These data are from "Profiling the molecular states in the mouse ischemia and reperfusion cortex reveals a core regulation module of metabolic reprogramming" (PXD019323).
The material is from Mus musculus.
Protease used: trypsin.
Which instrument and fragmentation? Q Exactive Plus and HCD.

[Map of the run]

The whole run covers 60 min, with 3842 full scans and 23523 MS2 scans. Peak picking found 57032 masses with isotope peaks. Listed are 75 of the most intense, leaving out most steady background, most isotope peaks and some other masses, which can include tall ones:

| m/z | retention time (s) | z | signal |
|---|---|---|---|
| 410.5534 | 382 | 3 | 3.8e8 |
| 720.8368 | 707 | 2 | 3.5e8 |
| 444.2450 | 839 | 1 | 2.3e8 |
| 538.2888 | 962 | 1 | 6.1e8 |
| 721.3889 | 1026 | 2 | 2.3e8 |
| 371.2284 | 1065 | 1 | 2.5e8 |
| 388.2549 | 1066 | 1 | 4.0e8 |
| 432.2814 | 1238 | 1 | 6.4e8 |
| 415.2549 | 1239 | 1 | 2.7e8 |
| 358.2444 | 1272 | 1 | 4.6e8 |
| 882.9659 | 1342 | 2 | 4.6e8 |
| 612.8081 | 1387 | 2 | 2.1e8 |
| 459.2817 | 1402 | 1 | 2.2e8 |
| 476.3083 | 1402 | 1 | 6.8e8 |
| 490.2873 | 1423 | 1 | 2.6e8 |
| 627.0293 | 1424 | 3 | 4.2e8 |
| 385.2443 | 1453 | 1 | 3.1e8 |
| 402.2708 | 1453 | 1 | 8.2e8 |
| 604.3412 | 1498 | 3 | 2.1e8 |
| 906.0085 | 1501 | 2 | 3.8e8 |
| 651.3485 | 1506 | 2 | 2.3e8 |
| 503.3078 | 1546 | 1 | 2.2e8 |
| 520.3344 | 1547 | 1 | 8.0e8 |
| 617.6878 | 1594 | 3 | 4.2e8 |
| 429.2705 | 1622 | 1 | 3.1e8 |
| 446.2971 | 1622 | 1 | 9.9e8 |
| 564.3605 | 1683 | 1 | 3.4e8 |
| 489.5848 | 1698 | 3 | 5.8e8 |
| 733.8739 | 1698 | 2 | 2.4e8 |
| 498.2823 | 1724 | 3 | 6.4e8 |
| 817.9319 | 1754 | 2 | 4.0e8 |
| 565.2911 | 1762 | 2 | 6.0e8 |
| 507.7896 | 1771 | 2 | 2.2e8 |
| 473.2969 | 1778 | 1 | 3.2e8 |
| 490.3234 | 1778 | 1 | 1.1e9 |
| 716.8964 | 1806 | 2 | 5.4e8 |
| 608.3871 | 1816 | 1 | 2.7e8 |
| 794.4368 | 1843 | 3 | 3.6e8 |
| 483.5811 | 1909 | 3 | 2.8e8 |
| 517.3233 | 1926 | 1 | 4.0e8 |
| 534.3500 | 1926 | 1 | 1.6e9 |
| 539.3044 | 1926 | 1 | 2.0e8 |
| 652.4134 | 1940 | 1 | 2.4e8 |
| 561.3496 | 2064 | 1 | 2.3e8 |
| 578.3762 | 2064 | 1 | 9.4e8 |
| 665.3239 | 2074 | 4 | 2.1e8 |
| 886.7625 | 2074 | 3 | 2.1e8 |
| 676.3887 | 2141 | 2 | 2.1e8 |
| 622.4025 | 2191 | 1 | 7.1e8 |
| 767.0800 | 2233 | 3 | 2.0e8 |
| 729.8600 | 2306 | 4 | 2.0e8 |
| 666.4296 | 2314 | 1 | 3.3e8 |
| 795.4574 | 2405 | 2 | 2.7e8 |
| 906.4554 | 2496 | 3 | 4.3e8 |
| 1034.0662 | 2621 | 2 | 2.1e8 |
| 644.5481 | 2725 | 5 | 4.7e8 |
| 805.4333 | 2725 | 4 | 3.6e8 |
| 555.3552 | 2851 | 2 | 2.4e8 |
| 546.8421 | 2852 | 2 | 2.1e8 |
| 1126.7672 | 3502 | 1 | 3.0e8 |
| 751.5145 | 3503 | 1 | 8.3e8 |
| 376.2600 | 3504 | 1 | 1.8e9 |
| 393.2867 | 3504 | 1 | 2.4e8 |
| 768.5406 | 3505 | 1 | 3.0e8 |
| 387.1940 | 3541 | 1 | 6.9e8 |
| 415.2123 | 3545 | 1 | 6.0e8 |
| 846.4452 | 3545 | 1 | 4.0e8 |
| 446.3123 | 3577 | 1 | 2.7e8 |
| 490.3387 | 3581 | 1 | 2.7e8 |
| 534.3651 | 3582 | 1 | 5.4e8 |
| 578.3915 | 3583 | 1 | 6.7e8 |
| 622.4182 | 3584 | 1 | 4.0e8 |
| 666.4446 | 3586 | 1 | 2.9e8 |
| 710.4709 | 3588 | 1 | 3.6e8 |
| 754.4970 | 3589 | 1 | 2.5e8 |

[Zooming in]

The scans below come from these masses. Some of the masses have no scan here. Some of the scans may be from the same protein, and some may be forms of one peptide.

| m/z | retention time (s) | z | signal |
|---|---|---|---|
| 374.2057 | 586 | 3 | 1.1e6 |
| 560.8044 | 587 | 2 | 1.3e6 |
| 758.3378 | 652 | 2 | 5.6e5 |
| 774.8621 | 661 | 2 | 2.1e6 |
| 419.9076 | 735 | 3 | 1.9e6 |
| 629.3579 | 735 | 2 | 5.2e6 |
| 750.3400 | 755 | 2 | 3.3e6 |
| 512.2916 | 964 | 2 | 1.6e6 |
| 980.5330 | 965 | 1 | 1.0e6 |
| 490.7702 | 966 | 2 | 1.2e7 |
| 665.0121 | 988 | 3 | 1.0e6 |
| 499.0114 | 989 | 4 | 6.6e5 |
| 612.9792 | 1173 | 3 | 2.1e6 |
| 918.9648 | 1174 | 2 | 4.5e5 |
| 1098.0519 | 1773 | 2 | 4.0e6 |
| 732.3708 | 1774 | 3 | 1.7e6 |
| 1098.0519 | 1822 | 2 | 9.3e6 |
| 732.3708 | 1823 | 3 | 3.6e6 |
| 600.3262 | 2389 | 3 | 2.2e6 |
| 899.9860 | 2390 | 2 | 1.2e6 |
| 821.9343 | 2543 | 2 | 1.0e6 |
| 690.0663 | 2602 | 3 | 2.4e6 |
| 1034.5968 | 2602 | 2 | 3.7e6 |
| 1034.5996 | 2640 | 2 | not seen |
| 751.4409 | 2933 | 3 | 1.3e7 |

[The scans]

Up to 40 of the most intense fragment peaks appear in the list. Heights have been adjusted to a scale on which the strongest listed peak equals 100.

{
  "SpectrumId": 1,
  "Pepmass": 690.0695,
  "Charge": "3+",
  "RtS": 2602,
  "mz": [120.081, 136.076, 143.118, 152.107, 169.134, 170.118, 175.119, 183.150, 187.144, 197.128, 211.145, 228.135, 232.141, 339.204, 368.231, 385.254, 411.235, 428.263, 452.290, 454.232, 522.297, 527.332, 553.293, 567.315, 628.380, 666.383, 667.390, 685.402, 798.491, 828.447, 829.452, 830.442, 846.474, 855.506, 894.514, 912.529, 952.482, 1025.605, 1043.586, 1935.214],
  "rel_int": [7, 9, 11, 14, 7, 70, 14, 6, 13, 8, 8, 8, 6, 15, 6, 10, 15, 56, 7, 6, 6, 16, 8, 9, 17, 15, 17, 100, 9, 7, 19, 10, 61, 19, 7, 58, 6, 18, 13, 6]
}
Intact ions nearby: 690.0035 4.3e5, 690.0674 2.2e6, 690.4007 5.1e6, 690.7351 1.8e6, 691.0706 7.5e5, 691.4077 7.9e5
What each peak is: y1 (175.119); y2 (232.141); y4 (428.263); y5 (527.332); y6 (628.380); y7 (685.402); y8 (798.491); y9 (855.506); y10 (912.529); y11 (1025.605); b2 (211.145); b4 (452.290); b5 (567.315); b6 (666.383); b7 (829.452); b8 (1043.586); b8++ (522.297); y4-NH3 (411.235); y7-H2O (667.390); y10-H2O (894.514); a2 (183.150); int(VP-CO) (169.134); int(VP) (197.128); int(IGG) (228.135); int(PLQ) (339.204); int(PLQD) (454.232); imm Y (136.076)
Best hit: LPLQDVYK(+86.04)IGGIGTVPVGR
Estimated confidence: 90%

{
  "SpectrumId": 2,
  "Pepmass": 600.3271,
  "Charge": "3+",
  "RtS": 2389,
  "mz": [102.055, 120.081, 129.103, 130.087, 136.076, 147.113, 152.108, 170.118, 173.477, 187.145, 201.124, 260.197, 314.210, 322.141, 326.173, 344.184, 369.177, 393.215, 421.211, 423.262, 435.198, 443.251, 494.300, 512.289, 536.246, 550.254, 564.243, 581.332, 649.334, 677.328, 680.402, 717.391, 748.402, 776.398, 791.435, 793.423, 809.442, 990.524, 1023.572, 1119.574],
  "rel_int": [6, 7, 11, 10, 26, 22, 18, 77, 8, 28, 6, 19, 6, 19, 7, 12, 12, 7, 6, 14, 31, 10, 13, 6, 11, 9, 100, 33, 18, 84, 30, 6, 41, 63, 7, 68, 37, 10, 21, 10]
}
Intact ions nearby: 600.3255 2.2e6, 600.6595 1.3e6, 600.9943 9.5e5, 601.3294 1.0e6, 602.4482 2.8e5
What each peak is: y1 (147.113); y2 (260.197); y3 (423.262); y4 (494.300); y5 (581.332); y6 (680.402); y7 (809.442); y8 (1023.572); y8++ (512.289); b3 (435.198); b4 (564.243); b5 (677.328); b6 (776.398); b7 (990.524); b8 (1119.574); y1-H2O (129.103); y1-NH3 (130.087); y7-H2O (791.435); a4 (536.246); a5 (649.334); a6 (748.402); int(VK(+86.04)) (314.210); int(SAY) (322.141); int(K(+86.04)E-H2O) (326.173); int(K(+86.04)E) (344.184); int(VSAY) (421.211); int(VK(+86.04)E) (443.251); imm E (102.055); imm Y (136.076)
Best hit: RYDEIVK(+86.04)EVSAYIK
Estimated confidence: 90%

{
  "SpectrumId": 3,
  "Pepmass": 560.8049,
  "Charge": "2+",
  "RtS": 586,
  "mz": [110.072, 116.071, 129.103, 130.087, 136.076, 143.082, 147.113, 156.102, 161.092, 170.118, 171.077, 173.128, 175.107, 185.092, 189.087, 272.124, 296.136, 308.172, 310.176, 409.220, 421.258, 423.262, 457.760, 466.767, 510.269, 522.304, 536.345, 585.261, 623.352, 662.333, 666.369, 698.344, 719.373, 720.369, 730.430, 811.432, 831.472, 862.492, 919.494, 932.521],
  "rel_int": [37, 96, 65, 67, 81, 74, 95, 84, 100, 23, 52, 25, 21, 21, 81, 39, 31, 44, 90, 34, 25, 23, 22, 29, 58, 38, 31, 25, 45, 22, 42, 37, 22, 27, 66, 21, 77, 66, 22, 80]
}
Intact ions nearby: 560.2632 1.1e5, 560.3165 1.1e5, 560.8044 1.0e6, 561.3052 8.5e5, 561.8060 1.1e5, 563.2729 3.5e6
What each peak is: y1 (147.113); y2 (310.176); y3 (423.262); y4 (536.345); y6 (730.430); y7 (831.472); y8 (932.521); y8++ (466.767); b2 (189.087); b6 (585.261); b7 (698.344); b8 (811.432); y1-H2O (129.103); y1-NH3 (130.087); y8-H2O++ (457.760); b2-H2O (171.077); b3-H2O (272.124); a2 (161.092); int(TGH) (296.136); int(GHL) (308.172); int(TGHL) (409.220); int(GHLI) (421.258); imm H (110.072); imm Y (136.076)
Best hit: STTTGHLIYK
Estimated confidence: 99%

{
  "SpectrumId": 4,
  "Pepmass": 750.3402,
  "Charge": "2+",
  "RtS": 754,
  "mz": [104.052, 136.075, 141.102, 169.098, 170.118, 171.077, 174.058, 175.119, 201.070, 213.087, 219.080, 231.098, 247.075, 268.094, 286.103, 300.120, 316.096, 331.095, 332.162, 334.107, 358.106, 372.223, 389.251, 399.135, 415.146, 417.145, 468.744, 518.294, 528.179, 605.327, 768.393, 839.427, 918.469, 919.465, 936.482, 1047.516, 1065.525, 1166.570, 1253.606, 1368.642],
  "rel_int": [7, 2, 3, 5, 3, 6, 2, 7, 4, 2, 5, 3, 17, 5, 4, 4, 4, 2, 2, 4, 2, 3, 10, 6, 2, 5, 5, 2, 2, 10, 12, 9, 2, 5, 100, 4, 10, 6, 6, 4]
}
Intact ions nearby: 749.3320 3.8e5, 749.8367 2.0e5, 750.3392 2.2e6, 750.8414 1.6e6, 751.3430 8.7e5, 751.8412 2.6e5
What each peak is: y1 (175.119); y2 (389.251); y3 (518.294); y4 (605.327); y5 (768.393); y6 (839.427); y7 (936.482); y7++ (468.744); y8 (1065.525); y9 (1166.570); y10 (1253.606); y11 (1368.642); b2 (247.075); b3 (334.107); y2-NH3 (372.223); y7-H2O (918.469); y8-H2O (1047.516); b3-H2O (316.096); b4-H2O (417.145); a2 (219.080); int(PA-CO) (141.102); int(PA) (169.098); int(TE-H2O) (213.087); int(TE) (231.098); int(PAY) (332.162); imm M (104.052); imm Y (136.075)
Best hit: MDSTEPAYSEK(+86.04)R
Estimated confidence: 90%

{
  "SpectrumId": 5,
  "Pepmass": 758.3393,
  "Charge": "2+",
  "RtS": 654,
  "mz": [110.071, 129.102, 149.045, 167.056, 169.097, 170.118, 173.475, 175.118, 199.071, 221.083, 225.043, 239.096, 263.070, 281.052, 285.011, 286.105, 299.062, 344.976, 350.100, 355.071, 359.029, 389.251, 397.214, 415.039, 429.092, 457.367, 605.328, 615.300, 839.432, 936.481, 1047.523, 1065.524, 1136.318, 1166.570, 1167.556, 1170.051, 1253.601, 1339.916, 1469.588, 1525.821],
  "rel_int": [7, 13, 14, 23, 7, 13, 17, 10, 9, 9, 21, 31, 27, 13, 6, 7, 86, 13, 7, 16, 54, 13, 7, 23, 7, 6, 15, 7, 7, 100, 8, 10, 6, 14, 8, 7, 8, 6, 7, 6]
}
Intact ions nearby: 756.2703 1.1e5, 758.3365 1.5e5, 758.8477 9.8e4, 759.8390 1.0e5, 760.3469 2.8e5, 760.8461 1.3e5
Compared with scan 4, the neutral mass is about 16.00 Da heavier. Recurring here: scan 4's y1, y2, y4, y6, y7, y8, y9 and y10. Moved by the same mass: that scan's b2 to 263.070, b3 to 350.100.
What each peak is: y1 (175.118); y2 (389.251); y4 (605.328); y6 (839.432); y7 (936.481); y8 (1065.524); y9 (1166.570); y10 (1253.601); b2 (263.070); b3 (350.100); y8-H2O (1047.523); b2-CH4SO (199.071); b3-CH4SO (286.105)
Best hit: M(+15.99)DSTEPAYSEK(+86.04)R
Estimated confidence: 90%

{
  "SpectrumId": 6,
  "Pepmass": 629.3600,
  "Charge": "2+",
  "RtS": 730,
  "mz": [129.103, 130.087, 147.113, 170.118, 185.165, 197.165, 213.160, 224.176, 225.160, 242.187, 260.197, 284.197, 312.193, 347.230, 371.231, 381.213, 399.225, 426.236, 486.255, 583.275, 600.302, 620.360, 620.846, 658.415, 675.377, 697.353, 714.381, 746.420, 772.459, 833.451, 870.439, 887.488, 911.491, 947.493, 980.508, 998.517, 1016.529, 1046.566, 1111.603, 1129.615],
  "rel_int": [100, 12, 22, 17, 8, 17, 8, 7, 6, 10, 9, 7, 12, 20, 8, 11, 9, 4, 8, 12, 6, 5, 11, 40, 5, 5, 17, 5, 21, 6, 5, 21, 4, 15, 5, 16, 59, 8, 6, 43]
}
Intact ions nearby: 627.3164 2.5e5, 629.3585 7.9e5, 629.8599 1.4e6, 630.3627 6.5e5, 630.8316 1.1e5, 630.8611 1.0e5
What each peak is: y1 (147.113); y2 (260.197); y3 (347.230); y5 (658.415); y6 (772.459); y7 (887.488); y8 (1016.529); y9 (1129.615); b2 (242.187); b3 (371.231); b4 (486.255); b5 (600.302); b6 (697.353); b7 (911.491); b8 (998.517); b9 (1111.603); y1-H2O (129.103); y1-NH3 (130.087); b2-H2O (224.176); b2-NH3 (225.160); b5-NH3 (583.275); b8-H2O (980.508); precursor-NH3++ (620.846); int(PK(+86.04)-CO) (284.197); int(PK(+86.04)) (312.193); int(PK(+86.04)S-H2O) (381.213); int(PK(+86.04)S) (399.225); int(NPK(+86.04)) (426.236)
Best hit: KLEDNPK(+86.04)SLK
Estimated confidence: 90%

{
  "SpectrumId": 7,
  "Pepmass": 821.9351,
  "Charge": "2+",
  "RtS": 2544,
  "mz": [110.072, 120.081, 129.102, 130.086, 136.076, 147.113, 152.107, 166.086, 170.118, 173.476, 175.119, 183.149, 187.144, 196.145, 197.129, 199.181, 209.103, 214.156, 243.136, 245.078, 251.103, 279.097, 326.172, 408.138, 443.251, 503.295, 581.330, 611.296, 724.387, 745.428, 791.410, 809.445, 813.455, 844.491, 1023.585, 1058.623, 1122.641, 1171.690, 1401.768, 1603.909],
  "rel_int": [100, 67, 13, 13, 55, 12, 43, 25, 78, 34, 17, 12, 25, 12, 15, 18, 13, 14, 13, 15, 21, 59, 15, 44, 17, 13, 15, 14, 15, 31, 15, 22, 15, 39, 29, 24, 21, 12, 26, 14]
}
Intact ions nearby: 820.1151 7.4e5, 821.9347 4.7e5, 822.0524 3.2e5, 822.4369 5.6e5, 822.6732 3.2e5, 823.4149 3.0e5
Relative to scan 2, this peptide measures about 156.10 Da lighter. Recurring here: that scan's y1, y5, y7 and y8. Moved by the same mass: that scan's b3 to 279.097 (b2 here), b4 to 408.138 (b3 here).
What each peak is: y1 (147.113); y5 (581.330); y7 (809.445); y8 (1023.585); y9 (1122.641); b2 (279.097); b3 (408.138); y1-H2O (129.102); y1-NH3 (130.086); a2 (251.103); int(VK(+86.04)E) (443.251); imm Y (136.076)
Best hit: YDEIVK(+86.04)EVSAYIK
Estimated confidence: 90%

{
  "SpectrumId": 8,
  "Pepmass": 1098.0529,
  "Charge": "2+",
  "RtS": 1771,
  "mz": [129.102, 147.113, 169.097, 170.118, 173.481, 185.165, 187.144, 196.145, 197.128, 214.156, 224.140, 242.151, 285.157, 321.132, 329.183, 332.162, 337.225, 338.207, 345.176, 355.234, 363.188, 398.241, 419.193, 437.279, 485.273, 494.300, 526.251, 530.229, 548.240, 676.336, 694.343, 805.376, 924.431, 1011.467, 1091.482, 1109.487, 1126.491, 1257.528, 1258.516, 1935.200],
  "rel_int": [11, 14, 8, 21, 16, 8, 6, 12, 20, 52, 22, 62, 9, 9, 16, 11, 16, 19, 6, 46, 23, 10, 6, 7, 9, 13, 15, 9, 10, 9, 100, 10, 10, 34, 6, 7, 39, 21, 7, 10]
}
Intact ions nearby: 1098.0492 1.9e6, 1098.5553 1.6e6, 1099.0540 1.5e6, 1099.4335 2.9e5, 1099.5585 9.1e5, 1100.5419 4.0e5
What each peak is: y1 (147.113); y3 (363.188); y4 (526.251); y6 (694.343); y8 (924.431); y9 (1011.467); y10 (1126.491); y11 (1257.528); b2 (242.151); b3 (355.234); y1-H2O (129.102); y3-H2O (345.176); y6-H2O (676.336); y7-H2O (805.376); b2-H2O (224.140); b3-H2O (337.225); b3-NH3 (338.207); b4-NH3 (437.279); b5-NH3 (494.300); a2 (214.156); int(PA) (169.097); int(NK(+86.04)) (329.183); int(PAY) (332.162); int(PAYS) (419.193); int(GVNK(+86.04)) (485.273); int(K(+86.04)MDS) (548.240)
Best hit: QLIVGVNK(+86.04)MDSTEPAYSEK
Estimated confidence: 90%

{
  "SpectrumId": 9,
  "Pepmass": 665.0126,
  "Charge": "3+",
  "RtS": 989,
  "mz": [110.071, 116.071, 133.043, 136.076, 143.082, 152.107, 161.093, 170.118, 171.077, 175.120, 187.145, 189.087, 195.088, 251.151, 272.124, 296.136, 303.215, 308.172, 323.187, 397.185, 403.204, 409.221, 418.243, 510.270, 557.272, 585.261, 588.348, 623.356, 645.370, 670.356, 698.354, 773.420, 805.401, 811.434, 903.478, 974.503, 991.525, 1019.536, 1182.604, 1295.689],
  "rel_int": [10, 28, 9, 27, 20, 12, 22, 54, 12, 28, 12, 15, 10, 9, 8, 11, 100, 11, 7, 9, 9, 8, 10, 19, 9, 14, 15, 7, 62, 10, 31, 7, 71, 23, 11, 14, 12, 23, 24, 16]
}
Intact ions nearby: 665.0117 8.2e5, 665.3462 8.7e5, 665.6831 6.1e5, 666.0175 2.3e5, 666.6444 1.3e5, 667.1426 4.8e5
Against scan 3, the neutral mass is about 872.42 Da heavier. Recurring here: scan 3's b2, b6, b7 and b8. Shifted by that mass: that scan's y1 to 1019.536 (y8 here), y2 to 1182.604 (y9 here), y3 to 1295.689 (y10 here).
What each peak is: y1 (175.120); y2 (303.215); y3 (418.243); y5 (588.348); y6 (645.370); y6++ (323.187); y7 (805.401); y7++ (403.204); y8 (1019.536); y8++ (510.270); y9 (1182.604); y10 (1295.689); y12++ (773.420); b2 (189.087); b6 (585.261); b7 (698.354); b8 (811.434); b9 (974.503); b2-H2O (171.077); b3-H2O (272.124); a2 (161.093); a6 (557.272); a7 (670.356); int(GH) (195.088); int(HL) (251.151); int(TGH) (296.136); int(GHL) (308.172); int(TTGH) (397.185); int(TGHL) (409.221); imm H (110.071); imm C(cam) (133.043); imm Y (136.076)
Best hit: STTTGHLIYK(+86.04)C(+57.02)GGIDKR
Estimated confidence: 90%

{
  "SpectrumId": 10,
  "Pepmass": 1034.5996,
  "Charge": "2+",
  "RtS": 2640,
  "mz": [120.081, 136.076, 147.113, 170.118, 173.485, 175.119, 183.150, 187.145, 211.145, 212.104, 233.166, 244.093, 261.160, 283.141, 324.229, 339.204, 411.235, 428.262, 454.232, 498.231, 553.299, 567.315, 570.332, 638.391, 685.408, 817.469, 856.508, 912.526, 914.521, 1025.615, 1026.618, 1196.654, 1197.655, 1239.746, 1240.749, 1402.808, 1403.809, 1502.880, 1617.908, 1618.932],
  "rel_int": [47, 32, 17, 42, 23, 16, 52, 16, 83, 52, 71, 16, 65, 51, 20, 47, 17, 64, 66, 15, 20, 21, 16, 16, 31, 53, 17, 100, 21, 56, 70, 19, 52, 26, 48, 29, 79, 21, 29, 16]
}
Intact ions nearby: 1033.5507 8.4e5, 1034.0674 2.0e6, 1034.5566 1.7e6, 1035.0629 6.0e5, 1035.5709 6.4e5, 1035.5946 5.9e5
The same neutral mass as scan 1, at another charge. Shared peaks include scan 1's b2, b5, y1, y4, y10 and y11.
What each peak is: y1 (175.119); y4 (428.262); y10 (912.526); y11 (1025.615); y12 (1239.746); y13 (1402.808); b2 (211.145); b3 (324.229); b5 (567.315); y4-NH3 (411.235); b10-NH3 (1196.654); a2 (183.150); int(PLQ) (339.204); int(PLQD) (454.232); int(PLQDV) (553.299); imm Y (136.076); y11 iso1 (1026.618)
Best hit: LPLQDVYK(+86.04)IGGIGTVPVGR
Estimated confidence: 90%

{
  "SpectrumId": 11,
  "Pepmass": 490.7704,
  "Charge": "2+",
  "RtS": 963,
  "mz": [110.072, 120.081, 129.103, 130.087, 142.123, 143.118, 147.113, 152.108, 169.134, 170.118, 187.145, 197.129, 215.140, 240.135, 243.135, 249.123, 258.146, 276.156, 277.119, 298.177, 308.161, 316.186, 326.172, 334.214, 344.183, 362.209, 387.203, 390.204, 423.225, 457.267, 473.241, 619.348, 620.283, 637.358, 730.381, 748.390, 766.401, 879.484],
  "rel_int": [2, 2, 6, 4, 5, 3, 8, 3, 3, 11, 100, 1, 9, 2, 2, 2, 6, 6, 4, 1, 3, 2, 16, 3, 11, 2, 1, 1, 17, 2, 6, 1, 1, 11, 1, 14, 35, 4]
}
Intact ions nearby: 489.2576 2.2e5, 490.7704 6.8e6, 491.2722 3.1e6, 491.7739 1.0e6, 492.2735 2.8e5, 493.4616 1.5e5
What each peak is: y1 (147.113); y2 (276.156); y3 (423.225); y4 (637.358); y5 (766.401); y6 (879.484); b2 (215.140); b3 (344.183); y1-H2O (129.103); y1-NH3 (130.087); y2-H2O (258.146); y4-H2O (619.348); y5-H2O (748.390); b2-H2O (197.129); b3-H2O (326.172); a2 (187.145); a3 (316.186); int(IE) (243.135); int(FE-CO) (249.123); int(FE) (277.119); int(K(+86.04)F-CO) (334.214); int(K(+86.04)F) (362.209); int(IEK(+86.04)) (457.267); imm F (120.081)
Best hit: TIEK(+86.04)FEK
Estimated confidence: 90%

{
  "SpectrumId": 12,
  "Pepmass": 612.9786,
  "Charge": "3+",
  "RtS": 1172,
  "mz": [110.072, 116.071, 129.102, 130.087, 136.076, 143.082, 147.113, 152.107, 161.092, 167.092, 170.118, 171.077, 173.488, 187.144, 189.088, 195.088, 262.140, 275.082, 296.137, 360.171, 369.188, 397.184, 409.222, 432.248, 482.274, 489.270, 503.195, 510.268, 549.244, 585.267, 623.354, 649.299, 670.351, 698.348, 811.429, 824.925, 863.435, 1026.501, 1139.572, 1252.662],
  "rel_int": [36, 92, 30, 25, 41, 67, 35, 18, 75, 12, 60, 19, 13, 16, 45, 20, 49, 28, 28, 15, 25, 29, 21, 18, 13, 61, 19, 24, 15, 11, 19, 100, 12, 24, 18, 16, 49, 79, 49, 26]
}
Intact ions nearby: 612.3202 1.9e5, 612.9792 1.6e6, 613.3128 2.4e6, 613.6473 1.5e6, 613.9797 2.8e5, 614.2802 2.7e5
Against scan 9, the neutral mass is about 156.10 Da lighter. Recurring here: that scan's b2, b6, b7 and b8. Moved by the same mass: that scan's y2 to 147.113 (y1 here), y3 to 262.140 (y2 here), y5 to 432.248 (y4 here), y6 to 489.270 (y5 here), y7 to 649.299 (y6 here).
What each peak is: y1 (147.113); y2 (262.140); y4 (432.248); y5 (489.270); y6 (649.299); y7 (863.435); y8 (1026.501); y9 (1139.572); y10 (1252.662); y14++ (824.925); b2 (189.088); b6 (585.267); b7 (698.348); b8 (811.429); y1-H2O (129.102); y1-NH3 (130.087); b2-H2O (171.077); a2 (161.092); a7 (670.351); int(GH-CO) (167.092); int(GH) (195.088); int(C(+57.02)GG) (275.082); int(TGH) (296.137); int(TTGH) (397.184); int(TGHL) (409.222); imm H (110.072); imm Y (136.076)
Best hit: STTTGHLIYK(+86.04)C(+57.02)GGIDK
Estimated confidence: 90%

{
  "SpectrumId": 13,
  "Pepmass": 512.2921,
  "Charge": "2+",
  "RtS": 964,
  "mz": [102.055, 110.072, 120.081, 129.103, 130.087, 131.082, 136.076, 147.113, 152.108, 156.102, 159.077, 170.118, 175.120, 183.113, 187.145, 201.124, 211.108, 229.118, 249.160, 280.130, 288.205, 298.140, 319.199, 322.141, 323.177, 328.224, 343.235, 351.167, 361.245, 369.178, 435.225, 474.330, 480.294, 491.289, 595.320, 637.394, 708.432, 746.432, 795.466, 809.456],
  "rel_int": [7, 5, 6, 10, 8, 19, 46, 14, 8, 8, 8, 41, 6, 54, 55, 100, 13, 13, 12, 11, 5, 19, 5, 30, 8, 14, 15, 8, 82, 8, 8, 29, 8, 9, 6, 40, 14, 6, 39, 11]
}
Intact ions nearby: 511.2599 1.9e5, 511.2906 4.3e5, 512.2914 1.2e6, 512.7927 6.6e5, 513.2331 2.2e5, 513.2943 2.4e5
What each peak is: y1 (147.113); y2 (361.245); y3 (474.330); y4 (637.394); y4++ (319.199); y5 (708.432); y6 (795.466); b2 (229.118); y1-H2O (129.103); y1-NH3 (130.087); y2-H2O (343.235); b2-H2O (211.108); b3-H2O (298.140); b4-H2O (369.178); a1 (102.055); a2 (201.124); int(SA-CO) (131.082); int(SA) (159.077); int(SAY) (322.141); int(IK(+86.04)) (328.224); int(SAYI) (435.225); int(YIK(+86.04)) (491.289); imm Y (136.076)
Best hit: EVSAYIK(+86.04)K
Estimated confidence: 90%

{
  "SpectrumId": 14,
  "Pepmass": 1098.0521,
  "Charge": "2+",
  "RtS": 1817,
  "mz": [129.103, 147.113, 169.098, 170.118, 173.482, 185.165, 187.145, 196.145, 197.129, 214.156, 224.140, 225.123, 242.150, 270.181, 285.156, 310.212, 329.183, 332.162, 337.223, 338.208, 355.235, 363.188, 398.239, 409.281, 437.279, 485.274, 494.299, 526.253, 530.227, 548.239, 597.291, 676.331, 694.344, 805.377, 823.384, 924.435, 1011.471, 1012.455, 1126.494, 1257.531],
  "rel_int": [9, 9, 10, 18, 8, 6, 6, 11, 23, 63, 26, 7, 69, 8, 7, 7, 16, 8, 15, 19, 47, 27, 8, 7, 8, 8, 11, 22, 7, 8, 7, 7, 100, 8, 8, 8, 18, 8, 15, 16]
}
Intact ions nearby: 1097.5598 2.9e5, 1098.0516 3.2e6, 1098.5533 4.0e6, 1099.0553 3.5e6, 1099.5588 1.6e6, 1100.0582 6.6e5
The same precursor as scan 8. Shared peaks include scan 8's y1, y3, y4, y6, y8, y9, y10 and y11.
What each peak is: y1 (147.113); y3 (363.188); y4 (526.253); y5 (597.291); y6 (694.344); y7 (823.384); y8 (924.435); y9 (1011.471); y10 (1126.494); y11 (1257.531); b2 (242.150); b3 (355.235); y1-H2O (129.103); y6-H2O (676.331); y7-H2O (805.377); b2-H2O (224.140); b2-NH3 (225.123); b3-H2O (337.223); b3-NH3 (338.208); b4-NH3 (437.279); b5-NH3 (494.299); a2 (214.156); int(PA) (169.098); int(IVG) (270.181); int(NK(+86.04)) (329.183); int(PAY) (332.162); int(GVNK(+86.04)) (485.274); int(K(+86.04)MDS) (548.239)
Best hit: QLIVGVNK(+86.04)MDSTEPAYSEK
Estimated confidence: 90%

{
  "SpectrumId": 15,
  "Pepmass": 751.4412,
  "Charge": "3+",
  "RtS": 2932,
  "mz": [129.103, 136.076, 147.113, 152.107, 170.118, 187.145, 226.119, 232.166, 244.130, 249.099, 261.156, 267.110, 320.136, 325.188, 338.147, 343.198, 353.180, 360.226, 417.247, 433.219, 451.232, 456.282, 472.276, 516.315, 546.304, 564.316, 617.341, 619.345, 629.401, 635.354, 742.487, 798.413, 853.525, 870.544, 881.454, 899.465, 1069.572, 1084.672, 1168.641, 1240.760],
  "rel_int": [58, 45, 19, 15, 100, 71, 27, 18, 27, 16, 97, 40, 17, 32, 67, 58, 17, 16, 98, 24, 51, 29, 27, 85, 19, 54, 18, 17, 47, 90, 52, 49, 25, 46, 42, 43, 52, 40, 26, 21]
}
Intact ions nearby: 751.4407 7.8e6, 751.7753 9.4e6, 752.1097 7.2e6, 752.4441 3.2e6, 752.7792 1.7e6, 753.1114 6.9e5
What each peak is: y1 (147.113); y2 (261.156); y3 (360.226); y4 (417.247); y5 (516.315); y6 (629.401); y7 (742.487); y8 (870.544); y9 (1084.672); y11 (1240.760); b2 (267.110); b3 (338.147); b4 (451.232); b4++ (226.119); b5 (564.316); b6 (635.354); b7 (798.413); b8 (899.465); b10 (1069.572); b11 (1168.641); y1-H2O (129.103); y2-NH3 (244.130); y3-NH3 (343.198); b2-H2O (249.099); b3-H2O (320.136); b4-H2O (433.219); b5-H2O (546.304); b6-H2O (617.341); b8-H2O (881.454); int(K(+86.04)QL) (456.282); imm Y (136.076)
Best hit: EHALLAYTLGVK(+86.04)QLIVGVNK
Estimated confidence: 90%

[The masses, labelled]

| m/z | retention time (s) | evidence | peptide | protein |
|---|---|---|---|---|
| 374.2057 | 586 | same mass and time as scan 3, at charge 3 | STTTGHLIYK | Eef1a2 (or a close relative) |
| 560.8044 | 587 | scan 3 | STTTGHLIYK | Eef1a2 (or a close relative) |
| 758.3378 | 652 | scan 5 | M(+15.99)DSTEPAYSEK(+86.04)R | Eef1a2 |
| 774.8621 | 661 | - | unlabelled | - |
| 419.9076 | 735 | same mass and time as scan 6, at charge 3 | KLEDNPK(+86.04)SLK | Eef1a2 |
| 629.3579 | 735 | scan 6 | KLEDNPK(+86.04)SLK | Eef1a2 |
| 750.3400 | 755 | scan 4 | MDSTEPAYSEK(+86.04)R | Eef1a2 |
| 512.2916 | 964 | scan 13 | EVSAYIK(+86.04)K | Eef1a2 |
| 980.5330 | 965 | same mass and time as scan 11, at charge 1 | TIEK(+86.04)FEK | Eef1a2 (or a close relative) |
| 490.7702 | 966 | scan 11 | TIEK(+86.04)FEK | Eef1a2 (or a close relative) |
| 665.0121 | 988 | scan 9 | STTTGHLIYK(+86.04)C(+57.02)GGIDKR | Eef1a2 (or a close relative) |
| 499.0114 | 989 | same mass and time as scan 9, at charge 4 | STTTGHLIYK(+86.04)C(+57.02)GGIDKR | Eef1a2 (or a close relative) |
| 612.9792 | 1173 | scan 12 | STTTGHLIYK(+86.04)C(+57.02)GGIDK | Eef1a2 (or a close relative) |
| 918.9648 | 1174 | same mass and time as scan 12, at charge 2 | STTTGHLIYK(+86.04)C(+57.02)GGIDK | Eef1a2 (or a close relative) |
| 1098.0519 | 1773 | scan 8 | QLIVGVNK(+86.04)MDSTEPAYSEK | Eef1a2 |
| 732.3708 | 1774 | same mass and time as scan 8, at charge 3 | QLIVGVNK(+86.04)MDSTEPAYSEK | Eef1a2 |
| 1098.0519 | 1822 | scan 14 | QLIVGVNK(+86.04)MDSTEPAYSEK | Eef1a2 |
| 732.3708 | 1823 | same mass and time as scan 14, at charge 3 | QLIVGVNK(+86.04)MDSTEPAYSEK | Eef1a2 |
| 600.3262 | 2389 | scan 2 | RYDEIVK(+86.04)EVSAYIK | Eef1a2 |
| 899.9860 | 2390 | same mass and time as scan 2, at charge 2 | RYDEIVK(+86.04)EVSAYIK | Eef1a2 |
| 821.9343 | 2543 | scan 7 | YDEIVK(+86.04)EVSAYIK | Eef1a2 |
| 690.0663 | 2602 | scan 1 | LPLQDVYK(+86.04)IGGIGTVPVGR | Eef1a2 (or a close relative) |
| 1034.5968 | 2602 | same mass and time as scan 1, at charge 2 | LPLQDVYK(+86.04)IGGIGTVPVGR | Eef1a2 (or a close relative) |
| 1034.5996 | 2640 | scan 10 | LPLQDVYK(+86.04)IGGIGTVPVGR | Eef1a2 (or a close relative) |
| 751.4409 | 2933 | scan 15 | EHALLAYTLGVK(+86.04)QLIVGVNK | Eef1a2 (or a close relative) |

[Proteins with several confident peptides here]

- Scans 1, 2, 3, 4, 5, 6, 7, 8, 9, 10, 11, 12, 13, 14 and 15: 12 peptides of Elongation factor 1-alpha 2 (Eef1a2, P62631). These scans cover residues 21-44, 135-180, 248-266 and 386-395 of its 463 residues. 6 of the peptides could also come from a close relative.